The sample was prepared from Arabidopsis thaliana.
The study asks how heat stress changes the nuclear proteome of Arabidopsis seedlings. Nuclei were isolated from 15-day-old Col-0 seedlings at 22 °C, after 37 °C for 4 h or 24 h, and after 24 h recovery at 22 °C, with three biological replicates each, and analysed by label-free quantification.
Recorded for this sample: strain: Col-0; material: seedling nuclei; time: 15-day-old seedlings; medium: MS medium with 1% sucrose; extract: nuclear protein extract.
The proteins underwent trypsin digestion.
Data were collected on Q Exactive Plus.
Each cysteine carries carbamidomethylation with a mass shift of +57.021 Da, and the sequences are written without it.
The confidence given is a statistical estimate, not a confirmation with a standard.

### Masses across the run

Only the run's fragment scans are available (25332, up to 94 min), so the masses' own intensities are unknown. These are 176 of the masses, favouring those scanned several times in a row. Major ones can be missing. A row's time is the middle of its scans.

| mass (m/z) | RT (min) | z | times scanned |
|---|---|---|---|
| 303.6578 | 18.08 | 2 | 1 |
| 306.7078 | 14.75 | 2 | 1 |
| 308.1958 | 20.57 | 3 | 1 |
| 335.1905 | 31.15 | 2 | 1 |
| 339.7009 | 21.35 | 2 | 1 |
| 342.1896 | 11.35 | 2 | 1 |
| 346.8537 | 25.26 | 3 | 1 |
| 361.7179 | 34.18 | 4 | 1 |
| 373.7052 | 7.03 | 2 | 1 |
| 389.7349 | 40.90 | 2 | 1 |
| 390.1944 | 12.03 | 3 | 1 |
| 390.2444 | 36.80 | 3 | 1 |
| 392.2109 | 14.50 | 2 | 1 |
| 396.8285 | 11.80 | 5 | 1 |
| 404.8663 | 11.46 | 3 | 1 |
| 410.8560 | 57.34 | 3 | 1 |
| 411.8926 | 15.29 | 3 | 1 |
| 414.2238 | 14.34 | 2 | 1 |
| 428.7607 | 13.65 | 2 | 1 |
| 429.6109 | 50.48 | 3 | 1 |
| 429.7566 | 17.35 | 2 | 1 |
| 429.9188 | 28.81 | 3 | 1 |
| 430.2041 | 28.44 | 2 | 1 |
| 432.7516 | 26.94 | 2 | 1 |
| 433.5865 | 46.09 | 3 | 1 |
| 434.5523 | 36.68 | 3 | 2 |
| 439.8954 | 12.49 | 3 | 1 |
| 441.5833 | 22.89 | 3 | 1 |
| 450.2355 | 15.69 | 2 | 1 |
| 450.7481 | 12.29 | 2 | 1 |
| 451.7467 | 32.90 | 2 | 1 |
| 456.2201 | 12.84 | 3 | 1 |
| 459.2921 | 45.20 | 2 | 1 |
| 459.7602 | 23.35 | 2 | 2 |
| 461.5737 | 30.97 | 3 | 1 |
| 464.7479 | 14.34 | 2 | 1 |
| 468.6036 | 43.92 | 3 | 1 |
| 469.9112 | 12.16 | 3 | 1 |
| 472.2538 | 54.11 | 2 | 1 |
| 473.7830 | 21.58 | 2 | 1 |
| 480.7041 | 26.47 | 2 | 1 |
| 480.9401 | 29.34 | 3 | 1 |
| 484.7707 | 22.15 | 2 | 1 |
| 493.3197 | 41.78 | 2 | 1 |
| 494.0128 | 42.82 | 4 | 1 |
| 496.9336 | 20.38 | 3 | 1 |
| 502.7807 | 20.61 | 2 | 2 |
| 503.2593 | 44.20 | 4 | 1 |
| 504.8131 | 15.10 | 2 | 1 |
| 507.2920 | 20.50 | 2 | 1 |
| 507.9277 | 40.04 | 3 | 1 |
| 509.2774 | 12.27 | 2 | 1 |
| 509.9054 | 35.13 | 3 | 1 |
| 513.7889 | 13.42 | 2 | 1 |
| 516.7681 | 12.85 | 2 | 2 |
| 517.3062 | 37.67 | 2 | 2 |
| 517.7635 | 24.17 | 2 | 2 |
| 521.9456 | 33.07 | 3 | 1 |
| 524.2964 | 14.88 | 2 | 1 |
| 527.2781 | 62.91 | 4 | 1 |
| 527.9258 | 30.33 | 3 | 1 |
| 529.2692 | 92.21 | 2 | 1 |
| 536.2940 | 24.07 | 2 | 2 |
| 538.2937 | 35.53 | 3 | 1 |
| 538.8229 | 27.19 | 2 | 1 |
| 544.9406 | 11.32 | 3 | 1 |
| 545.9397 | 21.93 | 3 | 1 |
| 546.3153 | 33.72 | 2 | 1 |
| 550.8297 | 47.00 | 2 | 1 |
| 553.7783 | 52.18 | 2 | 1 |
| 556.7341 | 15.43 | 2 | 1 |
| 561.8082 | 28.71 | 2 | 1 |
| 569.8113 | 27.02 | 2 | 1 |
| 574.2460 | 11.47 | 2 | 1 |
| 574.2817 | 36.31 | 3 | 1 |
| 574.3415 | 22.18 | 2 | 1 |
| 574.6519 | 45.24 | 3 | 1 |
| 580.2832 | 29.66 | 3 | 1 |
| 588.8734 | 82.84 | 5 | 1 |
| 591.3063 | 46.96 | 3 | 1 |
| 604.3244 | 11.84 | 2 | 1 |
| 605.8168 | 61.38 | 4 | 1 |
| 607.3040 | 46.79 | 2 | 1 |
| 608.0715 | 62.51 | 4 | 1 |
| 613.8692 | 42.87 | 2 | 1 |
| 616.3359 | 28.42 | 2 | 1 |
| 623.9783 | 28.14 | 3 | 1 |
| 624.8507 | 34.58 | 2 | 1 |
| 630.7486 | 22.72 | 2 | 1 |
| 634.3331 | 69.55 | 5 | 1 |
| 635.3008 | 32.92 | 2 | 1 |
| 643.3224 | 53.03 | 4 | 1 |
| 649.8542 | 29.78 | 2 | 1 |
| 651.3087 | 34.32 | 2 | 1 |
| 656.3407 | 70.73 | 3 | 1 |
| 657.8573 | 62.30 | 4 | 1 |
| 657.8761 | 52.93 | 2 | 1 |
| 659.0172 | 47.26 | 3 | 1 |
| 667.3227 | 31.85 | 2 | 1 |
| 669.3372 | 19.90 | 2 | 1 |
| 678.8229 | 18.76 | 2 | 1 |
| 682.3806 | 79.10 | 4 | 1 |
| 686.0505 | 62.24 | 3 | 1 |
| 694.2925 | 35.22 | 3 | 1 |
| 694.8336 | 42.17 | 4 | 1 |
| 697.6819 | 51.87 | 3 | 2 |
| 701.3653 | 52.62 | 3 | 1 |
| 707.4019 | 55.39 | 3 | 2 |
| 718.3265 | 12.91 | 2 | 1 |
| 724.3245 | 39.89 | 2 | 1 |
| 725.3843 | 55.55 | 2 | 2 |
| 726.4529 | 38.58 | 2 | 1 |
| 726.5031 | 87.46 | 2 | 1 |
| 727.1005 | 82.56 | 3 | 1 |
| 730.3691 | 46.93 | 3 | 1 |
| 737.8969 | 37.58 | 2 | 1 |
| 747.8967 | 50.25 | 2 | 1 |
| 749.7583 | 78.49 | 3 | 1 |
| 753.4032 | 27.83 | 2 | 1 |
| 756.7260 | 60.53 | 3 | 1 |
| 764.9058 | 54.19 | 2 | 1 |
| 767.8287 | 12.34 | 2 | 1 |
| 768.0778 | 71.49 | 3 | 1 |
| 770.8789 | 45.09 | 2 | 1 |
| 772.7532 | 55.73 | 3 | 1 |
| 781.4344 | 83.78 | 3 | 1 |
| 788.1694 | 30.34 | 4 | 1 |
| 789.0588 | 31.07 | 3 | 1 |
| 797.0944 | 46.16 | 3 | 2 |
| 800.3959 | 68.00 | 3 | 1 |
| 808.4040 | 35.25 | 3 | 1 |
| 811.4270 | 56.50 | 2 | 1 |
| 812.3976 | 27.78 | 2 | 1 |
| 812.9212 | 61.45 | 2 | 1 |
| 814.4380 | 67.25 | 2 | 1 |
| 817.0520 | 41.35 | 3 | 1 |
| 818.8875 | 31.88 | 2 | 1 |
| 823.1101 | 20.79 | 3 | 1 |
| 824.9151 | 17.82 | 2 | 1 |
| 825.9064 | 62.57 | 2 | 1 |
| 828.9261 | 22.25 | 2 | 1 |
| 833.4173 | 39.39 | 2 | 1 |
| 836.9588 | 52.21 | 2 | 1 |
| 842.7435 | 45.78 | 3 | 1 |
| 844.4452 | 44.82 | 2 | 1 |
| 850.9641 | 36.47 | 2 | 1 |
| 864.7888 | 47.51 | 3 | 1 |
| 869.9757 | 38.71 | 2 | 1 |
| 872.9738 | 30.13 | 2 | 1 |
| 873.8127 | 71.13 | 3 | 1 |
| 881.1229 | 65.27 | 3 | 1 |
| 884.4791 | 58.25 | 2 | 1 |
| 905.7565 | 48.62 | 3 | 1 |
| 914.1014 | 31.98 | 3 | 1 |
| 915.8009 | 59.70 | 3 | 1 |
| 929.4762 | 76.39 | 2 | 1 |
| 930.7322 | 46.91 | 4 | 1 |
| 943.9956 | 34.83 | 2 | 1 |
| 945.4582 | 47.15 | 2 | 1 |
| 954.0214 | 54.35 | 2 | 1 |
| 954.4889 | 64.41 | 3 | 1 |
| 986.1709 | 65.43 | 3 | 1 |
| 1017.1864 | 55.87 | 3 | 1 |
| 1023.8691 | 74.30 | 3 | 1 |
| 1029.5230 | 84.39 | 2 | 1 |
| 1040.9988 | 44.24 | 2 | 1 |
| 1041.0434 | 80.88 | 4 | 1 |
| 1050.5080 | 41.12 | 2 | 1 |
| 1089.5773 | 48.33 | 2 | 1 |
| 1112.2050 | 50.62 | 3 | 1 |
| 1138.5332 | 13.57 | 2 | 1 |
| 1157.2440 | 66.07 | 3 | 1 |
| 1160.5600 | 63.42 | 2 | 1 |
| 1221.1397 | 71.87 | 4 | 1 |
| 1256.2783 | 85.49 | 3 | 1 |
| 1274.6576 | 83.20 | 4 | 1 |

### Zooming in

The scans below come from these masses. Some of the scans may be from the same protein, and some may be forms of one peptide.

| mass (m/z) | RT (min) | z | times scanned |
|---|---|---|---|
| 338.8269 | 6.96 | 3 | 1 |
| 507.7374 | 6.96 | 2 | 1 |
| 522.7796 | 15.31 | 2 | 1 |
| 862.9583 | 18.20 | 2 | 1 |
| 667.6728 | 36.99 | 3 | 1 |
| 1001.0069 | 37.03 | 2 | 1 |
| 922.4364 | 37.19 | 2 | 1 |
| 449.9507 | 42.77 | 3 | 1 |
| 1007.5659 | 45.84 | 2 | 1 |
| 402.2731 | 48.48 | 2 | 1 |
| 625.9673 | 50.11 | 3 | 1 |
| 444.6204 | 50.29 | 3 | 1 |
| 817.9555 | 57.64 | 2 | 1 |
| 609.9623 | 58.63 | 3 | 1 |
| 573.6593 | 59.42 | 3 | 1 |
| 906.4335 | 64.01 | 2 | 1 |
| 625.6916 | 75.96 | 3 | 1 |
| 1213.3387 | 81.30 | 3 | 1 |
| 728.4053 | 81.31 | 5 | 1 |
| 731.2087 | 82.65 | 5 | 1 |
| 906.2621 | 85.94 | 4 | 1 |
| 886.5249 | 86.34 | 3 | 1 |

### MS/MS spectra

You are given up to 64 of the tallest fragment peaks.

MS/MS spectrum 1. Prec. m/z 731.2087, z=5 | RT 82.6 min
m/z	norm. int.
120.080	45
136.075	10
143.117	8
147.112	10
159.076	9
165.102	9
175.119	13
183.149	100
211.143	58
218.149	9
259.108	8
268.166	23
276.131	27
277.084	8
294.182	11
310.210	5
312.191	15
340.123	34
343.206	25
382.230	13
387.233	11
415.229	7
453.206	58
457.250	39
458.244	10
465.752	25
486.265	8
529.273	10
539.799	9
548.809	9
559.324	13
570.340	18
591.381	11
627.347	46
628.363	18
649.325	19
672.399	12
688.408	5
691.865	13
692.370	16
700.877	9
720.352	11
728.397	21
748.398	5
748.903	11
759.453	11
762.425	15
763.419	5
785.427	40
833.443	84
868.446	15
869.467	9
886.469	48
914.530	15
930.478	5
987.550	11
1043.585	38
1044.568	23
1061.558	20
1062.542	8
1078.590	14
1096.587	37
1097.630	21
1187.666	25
Fragment assignments: nothing assigned
Sequences that fit: no peptide assigned

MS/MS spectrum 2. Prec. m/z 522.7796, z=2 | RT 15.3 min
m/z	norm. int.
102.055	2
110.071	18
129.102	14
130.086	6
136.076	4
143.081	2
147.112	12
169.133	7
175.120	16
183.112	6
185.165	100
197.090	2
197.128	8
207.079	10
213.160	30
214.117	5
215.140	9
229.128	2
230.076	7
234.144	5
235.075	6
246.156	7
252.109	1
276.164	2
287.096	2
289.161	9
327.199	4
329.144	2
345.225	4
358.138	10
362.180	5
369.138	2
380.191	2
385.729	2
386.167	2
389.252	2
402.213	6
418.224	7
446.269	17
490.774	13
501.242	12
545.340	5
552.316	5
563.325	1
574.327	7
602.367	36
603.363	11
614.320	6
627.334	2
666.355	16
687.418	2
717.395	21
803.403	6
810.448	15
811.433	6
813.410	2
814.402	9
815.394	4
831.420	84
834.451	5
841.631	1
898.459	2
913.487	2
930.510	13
Fragment assignments: 147.112 y_1, 234.144 y_2, 418.224 y_4, 574.327 y_5, 687.418 y_6, 834.451 y_7, 358.138 b_3, 627.334 b_5, 898.459 b_8, 129.102 y_1-18, 130.086 y_1-17, 563.325 b_5-64, 183.112 a_2
Sequences that fit: {"[Gln->pyro-Glu]-QVM[Oxidation]IRPSSK": 0.90}
From: Small ribosomal subunit protein uS8z/uS8w (RPS15AA, P42798) (or a close relative)

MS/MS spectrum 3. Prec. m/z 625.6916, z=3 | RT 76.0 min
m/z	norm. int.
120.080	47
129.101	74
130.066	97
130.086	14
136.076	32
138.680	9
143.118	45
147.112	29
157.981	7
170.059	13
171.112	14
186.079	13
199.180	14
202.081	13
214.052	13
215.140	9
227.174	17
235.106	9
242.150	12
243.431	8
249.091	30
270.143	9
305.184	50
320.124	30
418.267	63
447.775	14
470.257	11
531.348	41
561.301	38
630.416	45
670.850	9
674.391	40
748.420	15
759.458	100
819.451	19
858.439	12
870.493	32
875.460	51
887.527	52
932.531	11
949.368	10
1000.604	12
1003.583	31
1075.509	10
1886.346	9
Fragment assignments: 147.112 y_1, 305.184 y_3, 418.267 y_4, 531.348 y_5, 630.416 y_6, 759.458 y_7, 887.527 y_8, 1000.604 y_9, 171.112 b_2, 561.301 b_5, 674.391 b_6, 875.460 b_8, 129.101 y_1-18, 130.086 y_1-17, 870.493 y_8-17, 858.439 b_8-17, 143.118 a_2, 199.180 internal IL-28, 202.081 internal SN, 227.174 internal IL, 242.150 internal LQ, 470.257 internal LQEV, 120.080 Imm-F
Sequences that fit: {"GLKDFLSNLQEVILGTK": 0.99}
From: Vacuolar cation/proton exchanger 1 (CAX1, Q39253)

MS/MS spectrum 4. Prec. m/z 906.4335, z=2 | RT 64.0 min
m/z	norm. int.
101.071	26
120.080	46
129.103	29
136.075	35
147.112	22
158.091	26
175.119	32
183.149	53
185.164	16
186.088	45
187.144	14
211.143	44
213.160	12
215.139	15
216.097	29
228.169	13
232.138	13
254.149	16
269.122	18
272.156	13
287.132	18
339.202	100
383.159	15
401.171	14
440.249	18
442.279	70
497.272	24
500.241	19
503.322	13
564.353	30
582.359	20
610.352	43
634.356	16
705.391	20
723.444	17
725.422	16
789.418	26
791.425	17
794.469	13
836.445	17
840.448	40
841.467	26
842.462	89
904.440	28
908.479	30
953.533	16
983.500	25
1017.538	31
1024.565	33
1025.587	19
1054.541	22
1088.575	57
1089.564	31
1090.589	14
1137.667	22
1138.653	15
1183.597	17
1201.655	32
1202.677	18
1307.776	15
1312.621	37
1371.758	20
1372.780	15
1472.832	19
Fragment assignments: 147.112 y_1, 503.322 y_5, 634.356 y_6, 705.391 y_7, 836.445 y_8, 983.500 y_9, 1054.541 y_10, 1183.597 y_11, 1312.621 y_12, 186.088 b_2, 287.132 b_3, 401.171 b_4, 500.241 b_5, 129.103 y_1-18, 269.122 b_3-18, 383.159 b_4-18, 158.091 a_2, 120.080 Imm-F
Sequences that fit: {"NATNVEEAFMAMTAAIK": 0.99}
From: Ras-related protein RABD2b (RABD2B, Q9FPJ4) (or a close relative)

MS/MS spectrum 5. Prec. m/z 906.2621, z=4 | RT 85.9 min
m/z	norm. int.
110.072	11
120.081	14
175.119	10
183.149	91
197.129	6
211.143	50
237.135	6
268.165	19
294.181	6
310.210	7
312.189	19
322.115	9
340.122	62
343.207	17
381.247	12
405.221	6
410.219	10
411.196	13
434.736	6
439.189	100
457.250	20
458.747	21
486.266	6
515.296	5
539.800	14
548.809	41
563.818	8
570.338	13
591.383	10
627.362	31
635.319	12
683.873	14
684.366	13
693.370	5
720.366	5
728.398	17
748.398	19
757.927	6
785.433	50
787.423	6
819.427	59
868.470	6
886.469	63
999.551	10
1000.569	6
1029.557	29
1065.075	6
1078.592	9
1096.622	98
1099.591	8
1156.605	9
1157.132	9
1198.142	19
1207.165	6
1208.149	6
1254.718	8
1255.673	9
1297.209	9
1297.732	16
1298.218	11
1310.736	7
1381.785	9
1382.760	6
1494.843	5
Fragment assignments: 175.119 y_1, 343.207 y_3, 457.250 y_4, 570.338 y_5, 627.362 y_6, 728.398 y_7, 785.433 y_8, 886.469 y_9, 999.551 y_10, 1096.622 y_11, 548.809 y_11(2+), 1310.736 y_13, 1381.785 y_14, 1494.843 y_15, 1297.209 y_25(2+), 340.122 b_3, 439.189 b_4, 635.319 b_6, 748.398 b_7, 819.427 b_8, 410.219 b_8(2+), 458.747 b_9(2+), 1029.557 b_10, 515.296 b_10(2+), 563.818 b_11(2+), 757.927 b_15(2+), 1207.165 b_23(2+), 868.470 y_9-18, 434.736 y_9-18(2+), 1078.592 y_11-18, 539.800 y_11-18(2+), 322.115 b_3-18, 1198.142 b_23-18(2+), 1254.718 b_24-18(2+), 411.196 a_4, 183.149 internal PL-28, 197.129 internal VP, 211.143 internal PL, 237.135 internal HV, 268.165 internal PIG, 294.181 internal TIP-18, 310.210 internal PVL, 312.189 internal TIP, 381.247 internal PVLA, 591.383 internal PVLAPL, 110.072 Imm-H, 120.081 Imm-F
Sequences that fit: {"DSHVPVLAPLPIGFAVFMVHLATIPITGTGINPAR": 0.99}
From: Aquaporin PIP2-1 (PIP2-1, P43286) (or a close relative)

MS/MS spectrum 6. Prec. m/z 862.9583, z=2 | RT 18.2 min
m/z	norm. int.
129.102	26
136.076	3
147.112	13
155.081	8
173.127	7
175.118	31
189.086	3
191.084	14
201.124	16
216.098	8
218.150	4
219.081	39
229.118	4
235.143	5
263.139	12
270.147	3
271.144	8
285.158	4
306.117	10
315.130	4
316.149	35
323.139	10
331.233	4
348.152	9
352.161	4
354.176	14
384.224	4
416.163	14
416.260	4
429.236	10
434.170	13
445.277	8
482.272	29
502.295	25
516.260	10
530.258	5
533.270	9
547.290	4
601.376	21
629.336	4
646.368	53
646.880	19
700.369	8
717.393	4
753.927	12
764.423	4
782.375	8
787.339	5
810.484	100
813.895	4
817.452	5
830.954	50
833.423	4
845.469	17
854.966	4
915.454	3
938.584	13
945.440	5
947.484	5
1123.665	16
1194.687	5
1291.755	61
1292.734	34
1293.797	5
Fragment assignments: 175.118 y_1, 416.260 y_3, 810.484 y_7, 938.584 y_8, 1123.665 y_11, 1194.687 y_12, 1291.755 y_13, 646.368 y_13(2+), 753.927 y_15(2+), 219.081 b_2, 306.117 b_3, 434.170 b_4, 787.339 b_9, 155.081 b_2-64, 416.163 b_4-18, 191.084 a_2, 173.127 internal TV-28, 201.124 internal TV, 216.098 internal SQ, 354.176 internal QPAG, 482.272 internal PAGGAK
Sequences that fit: {"M[Oxidation]ASQPAGGAKPPTVQIR": 0.99}
From: Ras-related protein RABD2b (RABD2B, Q9FPJ4)

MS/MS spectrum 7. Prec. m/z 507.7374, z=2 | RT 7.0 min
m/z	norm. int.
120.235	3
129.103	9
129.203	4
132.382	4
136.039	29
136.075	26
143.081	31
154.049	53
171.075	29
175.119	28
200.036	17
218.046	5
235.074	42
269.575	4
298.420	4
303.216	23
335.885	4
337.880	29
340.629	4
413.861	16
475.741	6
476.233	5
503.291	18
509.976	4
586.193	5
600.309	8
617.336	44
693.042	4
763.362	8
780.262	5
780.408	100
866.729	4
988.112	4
Fragment assignments: 175.119 y_1, 303.216 y_2, 503.291 y_4, 617.336 y_5, 780.408 y_6, 235.074 b_2, 600.309 y_5-17, 763.362 y_6-17, 171.075 b_2-64, 475.741 prec-64(2+), 136.075 Imm-Y
Sequences that fit: {"SM[Oxidation]YNAEKR": 0.99}
From: Small ribosomal subunit protein uS8z/uS8w (RPS15AA, P42798) (or a close relative)

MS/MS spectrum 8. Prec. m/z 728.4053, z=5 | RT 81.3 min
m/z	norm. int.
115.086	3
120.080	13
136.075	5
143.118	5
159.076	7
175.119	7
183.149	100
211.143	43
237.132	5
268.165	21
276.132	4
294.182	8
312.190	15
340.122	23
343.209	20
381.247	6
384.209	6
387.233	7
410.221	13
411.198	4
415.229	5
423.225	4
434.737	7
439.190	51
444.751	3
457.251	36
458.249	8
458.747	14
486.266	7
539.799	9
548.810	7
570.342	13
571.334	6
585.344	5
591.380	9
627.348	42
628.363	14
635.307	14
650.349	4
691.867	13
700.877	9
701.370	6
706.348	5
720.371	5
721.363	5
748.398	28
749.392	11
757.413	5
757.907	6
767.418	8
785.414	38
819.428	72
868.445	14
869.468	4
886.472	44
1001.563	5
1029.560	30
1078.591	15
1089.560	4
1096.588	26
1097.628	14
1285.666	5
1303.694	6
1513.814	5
Against scan 5, the neutral mass is about 15.97 Da heavier. Shared peaks include that scan's b_10, y_1, y_3, y_4, y_5, y_6, y_9 and y_11(2+).
Fragment assignments: 175.119 y_1, 343.209 y_3, 457.251 y_4, 570.342 y_5, 627.348 y_6, 785.414 y_8, 886.472 y_9, 548.810 y_11(2+), 340.122 b_3, 439.190 b_4, 635.307 b_6, 748.398 b_7, 819.428 b_8, 410.221 b_8(2+), 458.747 b_9(2+), 1029.560 b_10, 757.907 b_15(2+), 767.418 y_8-18, 384.209 y_8-18(2+), 434.737 y_9-18(2+), 1078.591 y_11-18, 539.799 y_11-18(2+), 411.198 a_4, 159.076 internal TG, 183.149 internal PL-28, 211.143 internal PL, 237.132 internal HV, 268.165 internal PIG, 276.132 internal GFA, 294.182 internal TIP-18, 312.190 internal TIP, 381.247 internal PVLA, 120.080 Imm-F
Sequences that fit: {"DSHVPVLAPLPIGFAVFM[Oxidation]VHLATIPITGTGINPAR": 0.70, "DSHVPVLAPLPIGFAVFMVH[Oxidation]LATIPITGTGINPAR": 0.15}
From: Aquaporin PIP2-1 (PIP2-1, P43286) (or a close relative)

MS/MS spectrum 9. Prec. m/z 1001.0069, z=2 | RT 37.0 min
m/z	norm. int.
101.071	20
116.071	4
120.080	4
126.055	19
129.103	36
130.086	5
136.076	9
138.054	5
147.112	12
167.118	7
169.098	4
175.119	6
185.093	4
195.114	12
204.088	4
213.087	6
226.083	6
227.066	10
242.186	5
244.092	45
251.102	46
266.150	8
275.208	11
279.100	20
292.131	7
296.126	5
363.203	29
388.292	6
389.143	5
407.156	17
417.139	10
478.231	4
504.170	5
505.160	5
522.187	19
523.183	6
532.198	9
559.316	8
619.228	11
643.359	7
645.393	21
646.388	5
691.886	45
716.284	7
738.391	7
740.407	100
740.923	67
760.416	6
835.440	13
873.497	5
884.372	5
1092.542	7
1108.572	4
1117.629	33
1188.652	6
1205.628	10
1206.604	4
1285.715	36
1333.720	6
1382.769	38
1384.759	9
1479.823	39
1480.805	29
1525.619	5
Fragment assignments: 147.112 y_1, 275.208 y_2, 388.292 y_3, 645.393 y_6, 760.416 y_7, 873.497 y_8, 1117.629 y_10, 559.316 y_10(2+), 1188.652 y_11, 1285.715 y_12, 643.359 y_12(2+), 1382.769 y_13, 691.886 y_13(2+), 1479.823 y_14, 740.407 y_14(2+), 279.100 b_2, 407.156 b_3, 522.187 b_4, 619.228 b_5, 716.284 b_6, 884.372 b_8, 129.103 y_1-18, 130.086 y_1-17, 389.143 b_3-18, 504.170 b_4-18, 505.160 b_4-17, 251.102 a_2, 167.118 internal PP-28, 169.098 internal PA, 185.093 internal DP-28, 195.114 internal PP, 213.087 internal DP, 242.186 internal LK, 244.092 internal QD, 266.150 internal PPA, 292.131 internal YQ, 363.203 internal PPPA, 101.071 Imm-Q, 120.080 Imm-F, 136.076 Imm-Y
Sequences that fit: {"DYQDPPPAPFIDGAELKK": 0.99}
From: Aquaporin PIP2-1 (PIP2-1, P43286)

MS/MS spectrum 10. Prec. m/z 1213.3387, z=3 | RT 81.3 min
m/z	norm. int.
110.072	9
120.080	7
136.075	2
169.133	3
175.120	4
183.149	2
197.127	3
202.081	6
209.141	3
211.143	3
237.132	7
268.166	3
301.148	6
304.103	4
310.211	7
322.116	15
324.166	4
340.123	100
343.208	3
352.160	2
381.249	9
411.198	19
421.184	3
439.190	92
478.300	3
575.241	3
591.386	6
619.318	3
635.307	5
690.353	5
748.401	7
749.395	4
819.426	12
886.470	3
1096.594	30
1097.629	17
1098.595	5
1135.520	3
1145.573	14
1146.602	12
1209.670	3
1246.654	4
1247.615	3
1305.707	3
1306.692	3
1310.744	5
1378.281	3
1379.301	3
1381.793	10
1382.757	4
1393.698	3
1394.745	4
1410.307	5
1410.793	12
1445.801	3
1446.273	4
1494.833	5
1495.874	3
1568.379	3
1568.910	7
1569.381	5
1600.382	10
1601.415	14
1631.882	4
Against scan 5, the neutral mass is about 15.97 Da heavier. Shared peaks include that scan's b_6, b_7, b_8, y_1, y_3, y_9, y_13 and y_14.
Fragment assignments: 175.120 y_1, 343.208 y_3, 886.470 y_9, 1096.594 y_11, 1310.744 y_13, 1381.793 y_14, 1410.307 y_27(2+), 1445.801 y_28(2+), 1600.382 y_31(2+), 340.123 b_3, 439.190 b_4, 635.307 b_6, 748.401 b_7, 819.426 b_8, 1378.281 y_27-64(2+), 322.116 b_3-18, 421.184 b_4-18, 411.198 a_4, 169.133 internal VP-28, 183.149 internal PL-28, 197.127 internal VP, 209.141 internal HV-28, 211.143 internal PL, 237.132 internal HV, 268.166 internal PIG, 310.211 internal PVL, 324.166 internal SHV, 381.249 internal PVLA, 478.300 internal PVLAP, 591.386 internal PVLAPL, 110.072 Imm-H, 120.080 Imm-F
Sequences that fit: {"DSHVPVLAPLPIGFAVFM[Oxidation]VHLATIPITGTGINPAR": 0.90}
From: Aquaporin PIP2-1 (PIP2-1, P43286) (or a close relative)

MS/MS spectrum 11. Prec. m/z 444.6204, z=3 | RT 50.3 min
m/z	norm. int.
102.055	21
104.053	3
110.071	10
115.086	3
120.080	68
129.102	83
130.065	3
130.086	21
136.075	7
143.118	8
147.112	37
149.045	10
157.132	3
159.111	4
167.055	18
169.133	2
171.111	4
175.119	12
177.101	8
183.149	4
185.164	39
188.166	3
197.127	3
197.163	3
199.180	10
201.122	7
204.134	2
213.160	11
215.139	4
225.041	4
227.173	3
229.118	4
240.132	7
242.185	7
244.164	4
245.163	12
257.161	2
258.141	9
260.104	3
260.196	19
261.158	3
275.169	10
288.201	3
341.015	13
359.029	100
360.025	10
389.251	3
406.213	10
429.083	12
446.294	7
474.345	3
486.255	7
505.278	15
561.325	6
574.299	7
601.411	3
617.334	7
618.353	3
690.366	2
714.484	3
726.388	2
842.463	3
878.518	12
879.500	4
Fragment assignments: 147.112 y_1, 275.169 y_2, 406.213 y_3, 505.278 y_4, 618.353 y_5, 878.518 y_7, 213.160 b_2, 601.411 b_5, 714.484 b_6, 129.102 y_1-18, 130.086 y_1-17, 257.161 y_2-18, 258.141 y_2-17, 185.164 a_2, 389.251 internal IKF, 104.053 Imm-M, 120.080 Imm-F
Sequences that fit: {"VIIKFLIVMQK": 0.99}
From: Small ribosomal subunit protein uS8z/uS8w (RPS15AA, P42798) (or a close relative)

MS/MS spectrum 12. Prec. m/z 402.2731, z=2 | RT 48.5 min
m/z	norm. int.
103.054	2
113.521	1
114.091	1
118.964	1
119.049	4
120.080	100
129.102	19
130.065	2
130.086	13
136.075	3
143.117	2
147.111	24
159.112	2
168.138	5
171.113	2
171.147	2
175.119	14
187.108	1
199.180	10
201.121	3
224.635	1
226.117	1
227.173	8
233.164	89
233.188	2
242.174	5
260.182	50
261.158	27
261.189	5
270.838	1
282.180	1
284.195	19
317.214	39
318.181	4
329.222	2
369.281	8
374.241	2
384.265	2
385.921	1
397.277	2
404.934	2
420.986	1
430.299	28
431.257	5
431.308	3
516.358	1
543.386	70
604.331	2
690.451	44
Fragment assignments: 147.111 y_1, 317.214 y_3, 430.299 y_4, 543.386 y_5, 690.451 y_6, 261.158 b_2, 374.241 b_3, 129.102 y_1-18, 130.086 y_1-17, 233.164 a_2, 143.117 internal IG-28, 171.113 internal IG, 199.180 internal LI-28, 227.173 internal LI, 284.195 internal LIG, 397.277 internal LIGL, 120.080 Imm-F
Sequences that fit: {"LFLIGLK": 0.30, "LFLLGLK": 0.30, "LFLLGIK": 0.30}
From: Cation/H(+) symporter 13 (CHX13, O22920) (or a close relative)

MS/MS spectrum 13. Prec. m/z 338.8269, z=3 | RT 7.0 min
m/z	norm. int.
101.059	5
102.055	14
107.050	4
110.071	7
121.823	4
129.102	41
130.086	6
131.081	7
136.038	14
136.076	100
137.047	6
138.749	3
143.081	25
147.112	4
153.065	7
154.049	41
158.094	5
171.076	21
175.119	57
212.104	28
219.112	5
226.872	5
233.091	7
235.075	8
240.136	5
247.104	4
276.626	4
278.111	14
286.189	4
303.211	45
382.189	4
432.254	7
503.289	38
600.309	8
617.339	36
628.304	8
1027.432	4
The same neutral mass as scan 7, at another charge and at about the same time. Recurring here: that scan's b_2, y_1, y_2, y_4 and y_5.
Fragment assignments: 175.119 y_1, 303.211 y_2, 432.254 y_3, 503.289 y_4, 617.339 y_5, 235.075 b_2, 158.094 y_1-17, 286.189 y_2-17, 600.309 y_5-17, 382.189 y_6-17(2+), 171.076 b_2-64, 278.111 internal YN, 102.055 Imm-E, 136.076 Imm-Y
Sequences that fit: {"SM[Oxidation]YNAEKR": 0.99}
From: Small ribosomal subunit protein uS8z/uS8w (RPS15AA, P42798) (or a close relative)

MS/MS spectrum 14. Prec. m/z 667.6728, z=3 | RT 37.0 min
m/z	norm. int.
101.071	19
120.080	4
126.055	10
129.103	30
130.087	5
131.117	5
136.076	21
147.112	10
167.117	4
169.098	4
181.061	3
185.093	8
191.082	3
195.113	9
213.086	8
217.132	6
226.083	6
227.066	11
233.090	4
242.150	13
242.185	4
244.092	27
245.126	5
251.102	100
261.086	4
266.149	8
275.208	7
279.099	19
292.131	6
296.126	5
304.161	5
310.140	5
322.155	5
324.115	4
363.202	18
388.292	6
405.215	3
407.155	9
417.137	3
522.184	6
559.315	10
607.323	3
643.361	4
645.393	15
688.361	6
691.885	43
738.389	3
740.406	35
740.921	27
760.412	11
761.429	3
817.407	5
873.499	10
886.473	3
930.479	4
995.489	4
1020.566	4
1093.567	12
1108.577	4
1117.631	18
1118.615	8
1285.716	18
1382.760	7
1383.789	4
The same neutral mass as scan 9, in a different charge state and at about the same time. Shared peaks include that scan's y_8, y_10, y_10(2+), y_12, y_12(2+), y_13, y_13(2+) and y_14(2+).
Fragment assignments: 147.112 y_1, 275.208 y_2, 388.292 y_3, 645.393 y_6, 760.412 y_7, 873.499 y_8, 1020.566 y_9, 1117.631 y_10, 559.315 y_10(2+), 1285.716 y_12, 643.361 y_12(2+), 1382.760 y_13, 691.885 y_13(2+), 740.406 y_14(2+), 279.099 b_2, 407.155 b_3, 522.184 b_4, 129.103 y_1-18, 130.087 y_1-17, 261.086 b_2-18, 251.102 a_2, 167.117 internal PP-28, 169.098 internal PA, 185.093 internal DP-28, 195.113 internal PP, 213.086 internal DP, 217.132 internal PF-28, 242.185 internal LK, 244.092 internal QD, 245.126 internal PF, 266.149 internal PPA, 292.131 internal YQ, 310.140 internal DPP, 363.202 internal PPPA, 607.323 internal PPPAPF, 101.071 Imm-Q, 120.080 Imm-F, 136.076 Imm-Y
Sequences that fit: {"DYQDPPPAPFIDGAELKK": 0.99}
From: Aquaporin PIP2-1 (PIP2-1, P43286)

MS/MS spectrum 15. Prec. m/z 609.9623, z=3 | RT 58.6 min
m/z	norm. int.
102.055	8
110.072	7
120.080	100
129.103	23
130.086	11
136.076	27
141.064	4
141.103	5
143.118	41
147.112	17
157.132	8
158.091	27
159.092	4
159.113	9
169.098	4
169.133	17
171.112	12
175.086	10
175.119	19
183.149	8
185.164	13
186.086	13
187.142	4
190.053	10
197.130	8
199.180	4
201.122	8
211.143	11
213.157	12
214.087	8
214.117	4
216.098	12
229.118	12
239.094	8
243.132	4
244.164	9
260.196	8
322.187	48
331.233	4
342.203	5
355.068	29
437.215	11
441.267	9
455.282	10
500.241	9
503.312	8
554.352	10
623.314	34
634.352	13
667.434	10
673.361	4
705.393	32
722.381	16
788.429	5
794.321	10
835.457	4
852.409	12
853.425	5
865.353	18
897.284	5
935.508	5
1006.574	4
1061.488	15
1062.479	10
Compared with scan 4, this peptide measures about 16.01 Da heavier. Recurring here: scan 4's b_2, b_5, y_1, y_5, y_6 and y_7.
Fragment assignments: 147.112 y_1, 260.196 y_2, 331.233 y_3, 503.312 y_5, 634.352 y_6, 705.393 y_7, 852.409 y_8, 186.086 b_2, 500.241 b_5, 129.103 y_1-18, 130.086 y_1-17, 788.429 y_8-64, 158.091 a_2, 102.055 Imm-E, 120.080 Imm-F
Sequences that fit: {"NATNVEEAFM[Oxidation]AMTAAIK": 0.99}
From: Ras-related protein RABD2b (RABD2B, Q9FPJ4) (or a close relative)

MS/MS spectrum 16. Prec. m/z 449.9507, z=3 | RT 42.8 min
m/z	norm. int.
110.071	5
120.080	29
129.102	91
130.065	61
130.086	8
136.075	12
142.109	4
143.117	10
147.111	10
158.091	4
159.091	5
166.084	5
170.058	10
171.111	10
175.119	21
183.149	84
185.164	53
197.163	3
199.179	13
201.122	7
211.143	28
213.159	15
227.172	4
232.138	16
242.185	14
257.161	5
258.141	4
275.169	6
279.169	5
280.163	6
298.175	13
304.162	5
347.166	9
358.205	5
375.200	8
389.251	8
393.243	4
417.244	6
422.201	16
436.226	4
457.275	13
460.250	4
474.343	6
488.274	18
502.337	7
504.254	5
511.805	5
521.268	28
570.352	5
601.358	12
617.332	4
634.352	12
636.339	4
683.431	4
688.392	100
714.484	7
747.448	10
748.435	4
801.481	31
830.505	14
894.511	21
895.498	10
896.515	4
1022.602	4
Against scan 11, the neutral mass is about 15.99 Da heavier. Recurring here: that scan's b_2, b_6, y_1 and y_2. Moved by the same mass: that scan's y_3 to 422.201, y_4 to 521.268, y_5 to 634.352, y_7 to 894.511.
Fragment assignments: 147.111 y_1, 275.169 y_2, 422.201 y_3, 521.268 y_4, 634.352 y_5, 747.448 y_6, 894.511 y_7, 1022.602 y_8, 511.805 y_8(2+), 213.159 b_2, 714.484 b_6, 601.358 b_10(2+), 129.102 y_1-18, 130.086 y_1-17, 258.141 y_2-17, 358.205 y_3-64, 457.275 y_4-64, 504.254 y_4-17, 617.332 y_5-17, 830.505 y_7-64, 185.164 a_2, 389.251 internal IKF, 502.337 internal IIKF, 120.080 Imm-F
Sequences that fit: {"VIIKFLIVM[Oxidation]QK": 0.99}
From: Small ribosomal subunit protein uS8z/uS8w (RPS15AA, P42798) (or a close relative)

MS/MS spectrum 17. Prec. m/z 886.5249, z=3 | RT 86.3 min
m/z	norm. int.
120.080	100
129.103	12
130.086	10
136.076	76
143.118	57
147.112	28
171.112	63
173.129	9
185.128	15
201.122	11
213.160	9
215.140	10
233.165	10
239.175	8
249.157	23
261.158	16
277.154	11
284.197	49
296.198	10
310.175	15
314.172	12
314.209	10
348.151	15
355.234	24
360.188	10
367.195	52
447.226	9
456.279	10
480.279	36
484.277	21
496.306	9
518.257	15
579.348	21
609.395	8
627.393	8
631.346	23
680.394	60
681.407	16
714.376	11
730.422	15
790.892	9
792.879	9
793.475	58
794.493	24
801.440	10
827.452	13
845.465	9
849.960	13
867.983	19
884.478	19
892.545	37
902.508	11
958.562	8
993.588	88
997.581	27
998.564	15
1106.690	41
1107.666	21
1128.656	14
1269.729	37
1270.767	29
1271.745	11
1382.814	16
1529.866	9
Fragment assignments: 147.112 y_1, 310.175 y_2, 367.195 y_3, 480.279 y_4, 579.348 y_5, 680.394 y_6, 793.475 y_7, 892.545 y_8, 993.588 y_9, 1106.690 y_10, 1269.729 y_11, 1382.814 y_12, 1529.866 y_13, 171.112 b_2, 284.197 b_3, 355.234 b_4, 484.277 b_5, 631.346 b_6, 730.422 b_7, 801.440 b_8, 902.508 b_9, 1128.656 b_11, 129.103 y_1-18, 130.086 y_1-17, 884.478 b_9-18, 997.581 b_10-18, 143.118 a_2, 456.279 a_5, 173.129 internal TV-28, 185.128 internal IA, 201.122 internal TV, 213.160 internal VI, 215.140 internal TL, 233.165 internal LF-28, 249.157 internal LY-28, 261.158 internal LF, 277.154 internal LY, 314.172 internal IAE, 348.151 internal AEF, 120.080 Imm-F, 136.076 Imm-Y
Sequences that fit: {"AVIAEFVATLLFLYITVLTVIGYK": 0.99}
From: Aquaporin PIP2-1 (PIP2-1, P43286) (or a close relative)

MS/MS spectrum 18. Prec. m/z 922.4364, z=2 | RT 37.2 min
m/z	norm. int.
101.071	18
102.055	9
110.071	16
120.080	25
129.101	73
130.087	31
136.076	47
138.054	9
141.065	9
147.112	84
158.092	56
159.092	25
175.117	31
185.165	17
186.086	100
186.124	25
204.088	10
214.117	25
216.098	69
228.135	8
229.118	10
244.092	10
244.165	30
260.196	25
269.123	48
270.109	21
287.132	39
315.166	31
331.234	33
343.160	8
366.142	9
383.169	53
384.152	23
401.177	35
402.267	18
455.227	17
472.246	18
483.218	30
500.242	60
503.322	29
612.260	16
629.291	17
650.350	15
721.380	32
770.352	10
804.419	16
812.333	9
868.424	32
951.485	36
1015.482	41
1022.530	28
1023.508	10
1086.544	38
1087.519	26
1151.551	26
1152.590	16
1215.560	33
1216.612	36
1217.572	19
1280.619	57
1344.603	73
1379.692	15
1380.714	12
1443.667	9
Against scan 15, the neutral mass is about 15.99 Da heavier. Recurring here: scan 15's b_2, b_5, y_1, y_2, y_3 and y_5. Moved by the same mass: scan 15's y_6 to 650.350, y_7 to 721.380.
Fragment assignments: 147.112 y_1, 260.196 y_2, 331.234 y_3, 402.267 y_4, 503.322 y_5, 650.350 y_6, 721.380 y_7, 868.424 y_8, 1015.482 y_9, 1086.544 y_10, 1215.560 y_11, 1344.603 y_12, 1443.667 y_13, 186.086 b_2, 287.132 b_3, 401.177 b_4, 500.242 b_5, 629.291 b_6, 129.101 y_1-18, 130.087 y_1-17, 804.419 y_8-64, 951.485 y_9-64, 1022.530 y_10-64, 1280.619 y_12-64, 770.352 y_14-18(2+), 269.123 b_3-18, 270.109 b_3-17, 383.169 b_4-18, 384.152 b_4-17, 483.218 b_5-17, 612.260 b_6-17, 812.333 b_8-17, 158.092 a_2, 472.246 a_5, 186.124 internal NV-28, 214.117 internal NV, 216.098 internal TN, 229.118 internal VE, 315.166 internal TNV, 343.160 internal NVE, 102.055 Imm-E, 120.080 Imm-F
Sequences that fit: {"NATNVEEAFM[Oxidation]AM[Oxidation]TAAIK": 0.99}
From: Ras-related protein RABD2b (RABD2B, Q9FPJ4) (or a close relative)

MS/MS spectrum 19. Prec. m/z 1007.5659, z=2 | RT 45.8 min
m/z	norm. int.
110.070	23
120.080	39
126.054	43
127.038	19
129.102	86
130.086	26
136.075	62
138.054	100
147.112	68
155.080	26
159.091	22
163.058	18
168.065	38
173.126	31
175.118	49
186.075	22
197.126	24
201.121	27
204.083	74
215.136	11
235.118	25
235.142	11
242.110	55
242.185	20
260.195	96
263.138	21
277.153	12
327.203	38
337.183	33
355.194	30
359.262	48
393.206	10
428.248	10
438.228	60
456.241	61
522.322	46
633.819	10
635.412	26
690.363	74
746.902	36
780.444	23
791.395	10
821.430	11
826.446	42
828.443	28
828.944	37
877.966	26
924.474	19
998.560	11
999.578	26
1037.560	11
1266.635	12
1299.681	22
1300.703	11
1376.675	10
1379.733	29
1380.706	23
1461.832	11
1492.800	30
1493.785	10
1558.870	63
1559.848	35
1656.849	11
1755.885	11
Fragment assignments: nothing assigned
Sequences that fit: no peptide assigned

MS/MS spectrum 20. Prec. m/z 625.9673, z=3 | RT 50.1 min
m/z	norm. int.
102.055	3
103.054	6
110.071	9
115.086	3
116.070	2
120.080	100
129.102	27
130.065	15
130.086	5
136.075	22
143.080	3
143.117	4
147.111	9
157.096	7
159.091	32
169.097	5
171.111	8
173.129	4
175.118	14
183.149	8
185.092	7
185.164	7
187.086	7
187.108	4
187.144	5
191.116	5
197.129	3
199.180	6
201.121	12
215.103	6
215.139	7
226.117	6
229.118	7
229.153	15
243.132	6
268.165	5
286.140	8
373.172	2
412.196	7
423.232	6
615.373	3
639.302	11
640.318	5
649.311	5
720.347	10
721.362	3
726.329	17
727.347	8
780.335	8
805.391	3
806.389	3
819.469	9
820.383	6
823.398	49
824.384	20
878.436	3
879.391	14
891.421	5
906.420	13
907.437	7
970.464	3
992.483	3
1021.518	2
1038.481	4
Fragment assignments: 175.118 y_1, 423.232 y_3, 639.302 y_5, 726.329 y_6, 823.398 y_7, 412.196 y_7(2+), 970.464 y_8, 649.311 b_5, 720.347 b_6, 906.420 b_7, 727.347 b_12(2+), 805.391 y_7-18, 878.436 a_7, 201.121 internal DL-28, 229.118 internal DL, 243.132 internal LE, 102.055 Imm-E, 120.080 Imm-F, 136.075 Imm-Y, 159.091 Imm-W, 806.389 y_7-18 iso1
Sequences that fit: {"KYDLEAWFPSSETFR": 0.99}
From: Serine--tRNA ligase, cytoplasmic (At5g27470, Q39230)

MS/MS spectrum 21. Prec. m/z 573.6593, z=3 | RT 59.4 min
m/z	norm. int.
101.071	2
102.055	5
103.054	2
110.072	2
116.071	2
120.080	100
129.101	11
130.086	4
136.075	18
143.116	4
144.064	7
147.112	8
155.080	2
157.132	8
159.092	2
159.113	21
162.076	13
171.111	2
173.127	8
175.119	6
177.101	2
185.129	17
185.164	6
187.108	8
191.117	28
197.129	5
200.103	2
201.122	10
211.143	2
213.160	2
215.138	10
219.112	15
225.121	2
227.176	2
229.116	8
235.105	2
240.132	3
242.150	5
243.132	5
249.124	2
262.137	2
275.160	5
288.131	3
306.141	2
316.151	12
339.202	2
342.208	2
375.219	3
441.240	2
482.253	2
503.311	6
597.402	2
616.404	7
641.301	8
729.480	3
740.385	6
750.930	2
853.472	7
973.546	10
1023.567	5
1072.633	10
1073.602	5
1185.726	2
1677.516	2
Fragment assignments: 147.112 y_1, 262.137 y_2, 375.219 y_3, 503.311 y_4, 616.404 y_5, 729.480 y_6, 973.546 y_8, 1072.633 y_9, 1185.726 y_10, 750.930 y_13(2+), 219.112 b_2, 306.141 b_3, 129.101 y_1-18, 130.086 y_1-17, 288.131 b_3-18, 191.117 a_2, 159.113 internal SV-28, 185.164 internal IV-28, 187.108 internal SV, 201.122 internal VE-28, 213.160 internal IV, 215.138 internal EI-28, 225.121 internal EI-18, 229.116 internal VE, 243.132 internal EI, 102.055 Imm-E, 120.080 Imm-F
Sequences that fit: {"FASVEIVDEIIKLDK": 0.99}
From: Serine--tRNA ligase, cytoplasmic (At5g27470, Q39230)

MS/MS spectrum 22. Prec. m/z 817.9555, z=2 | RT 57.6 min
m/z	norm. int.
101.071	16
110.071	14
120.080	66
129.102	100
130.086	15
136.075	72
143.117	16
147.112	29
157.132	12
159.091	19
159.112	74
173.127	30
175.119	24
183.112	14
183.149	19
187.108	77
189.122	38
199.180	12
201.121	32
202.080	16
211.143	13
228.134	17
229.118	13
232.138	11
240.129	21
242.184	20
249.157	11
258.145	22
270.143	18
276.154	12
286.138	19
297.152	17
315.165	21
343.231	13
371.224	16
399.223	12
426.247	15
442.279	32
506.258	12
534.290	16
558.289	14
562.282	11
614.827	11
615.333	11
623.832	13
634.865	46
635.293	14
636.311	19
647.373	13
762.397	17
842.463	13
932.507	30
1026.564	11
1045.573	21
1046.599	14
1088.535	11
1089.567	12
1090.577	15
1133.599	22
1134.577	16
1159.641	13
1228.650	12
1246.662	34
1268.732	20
Fragment assignments: 189.122 y_2, 276.154 y_3, 242.184 b_2, 371.224 b_3, 534.290 b_4, 647.373 b_5, 762.397 b_6, 932.507 b_8, 1045.573 b_9, 1159.641 b_10, 1246.662 b_11, 623.832 b_11(2+), 258.145 y_3-18, 1228.650 b_11-18, 614.827 b_11-18(2+), 343.231 a_3, 286.138 internal IDG, 297.152 internal LNS-18, 315.165 internal LNS, 399.223 internal IDGL, 136.075 Imm-Y, 615.333 b_11-18(2+) iso1
Sequences that fit: {"LKEYIDGLLNSISVA": 0.99}
From: Thioredoxin X, chloroplastic (ATHX, Q8LD49)

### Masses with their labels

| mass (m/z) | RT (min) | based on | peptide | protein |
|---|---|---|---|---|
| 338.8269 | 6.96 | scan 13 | SM[Oxidation]YNAEKR | RPS15AA (or a close relative) |
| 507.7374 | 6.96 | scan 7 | SM[Oxidation]YNAEKR | RPS15AA (or a close relative) |
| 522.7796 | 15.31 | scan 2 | [Gln->pyro-Glu]-QVM[Oxidation]IRPSSK | RPS15AA (or a close relative) |
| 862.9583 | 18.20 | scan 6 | M[Oxidation]ASQPAGGAKPPTVQIR | RABD2B |
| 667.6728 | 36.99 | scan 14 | DYQDPPPAPFIDGAELKK | PIP2-1 |
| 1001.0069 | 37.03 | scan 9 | DYQDPPPAPFIDGAELKK | PIP2-1 |
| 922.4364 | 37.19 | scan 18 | NATNVEEAFM[Oxidation]AM[Oxidation]TAAIK | RABD2B (or a close relative) |
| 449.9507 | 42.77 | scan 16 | VIIKFLIVM[Oxidation]QK | RPS15AA (or a close relative) |
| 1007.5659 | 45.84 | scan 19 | unassigned | - |
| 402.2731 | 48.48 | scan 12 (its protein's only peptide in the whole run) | LFLIGLK (I or L uncertain) | CHX13 (or a close relative) (rests on one peptide) |
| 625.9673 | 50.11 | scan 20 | KYDLEAWFPSSETFR | At5g27470 |
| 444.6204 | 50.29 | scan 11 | VIIKFLIVMQK | RPS15AA (or a close relative) |
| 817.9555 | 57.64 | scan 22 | LKEYIDGLLNSISVA | ATHX |
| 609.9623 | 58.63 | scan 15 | NATNVEEAFM[Oxidation]AMTAAIK | RABD2B (or a close relative) |
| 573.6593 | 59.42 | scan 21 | FASVEIVDEIIKLDK | At5g27470 |
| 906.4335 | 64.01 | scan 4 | NATNVEEAFMAMTAAIK | RABD2B (or a close relative) |
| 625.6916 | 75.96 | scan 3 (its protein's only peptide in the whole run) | GLKDFLSNLQEVILGTK | CAX1 (rests on one peptide) |
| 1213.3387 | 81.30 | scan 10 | DSHVPVLAPLPIGFAVFM[Oxidation]VHLATIPITGTGINPAR | PIP2-1 (or a close relative) |
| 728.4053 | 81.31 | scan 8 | DSHVPVLAPLPIGFAVFM[Oxidation]VHLATIPITGTGINPAR (site uncertain) | PIP2-1 (or a close relative) |
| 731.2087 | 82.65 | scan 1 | unassigned | - |
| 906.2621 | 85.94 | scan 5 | DSHVPVLAPLPIGFAVFMVHLATIPITGTGINPAR | PIP2-1 (or a close relative) |
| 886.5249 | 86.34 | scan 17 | AVIAEFVATLLFLYITVLTVIGYK | PIP2-1 (or a close relative) |

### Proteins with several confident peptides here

- Scans 2, 7, 11, 13 and 16: 3 peptides of Small ribosomal subunit protein uS8z/uS8w (RPS15AA, P42798). These scans cover residues 13-20 and 24-43 of its 130 residues. Each could also come from a close relative.
- Scans 4, 6, 15 and 18: 2 peptides of Ras-related protein RABD2b (RABD2B, Q9FPJ4). These scans cover residues 154-170 and 173-189 of its 202 residues. 1 of the peptides could also come from a close relative.
- Scans 5, 8, 9, 10, 14 and 17: 3 peptides of Aquaporin PIP2-1 (PIP2-1, P43286). These scans cover residues 17-34, 40-63 and 197-231 of its 287 residues. 2 of the peptides could also come from a close relative.
- Scans 20 and 21: 2 peptides of Serine--tRNA ligase, cytoplasmic (At5g27470, Q39230). These scans cover residues 26-40 and 343-357 of its 451 residues.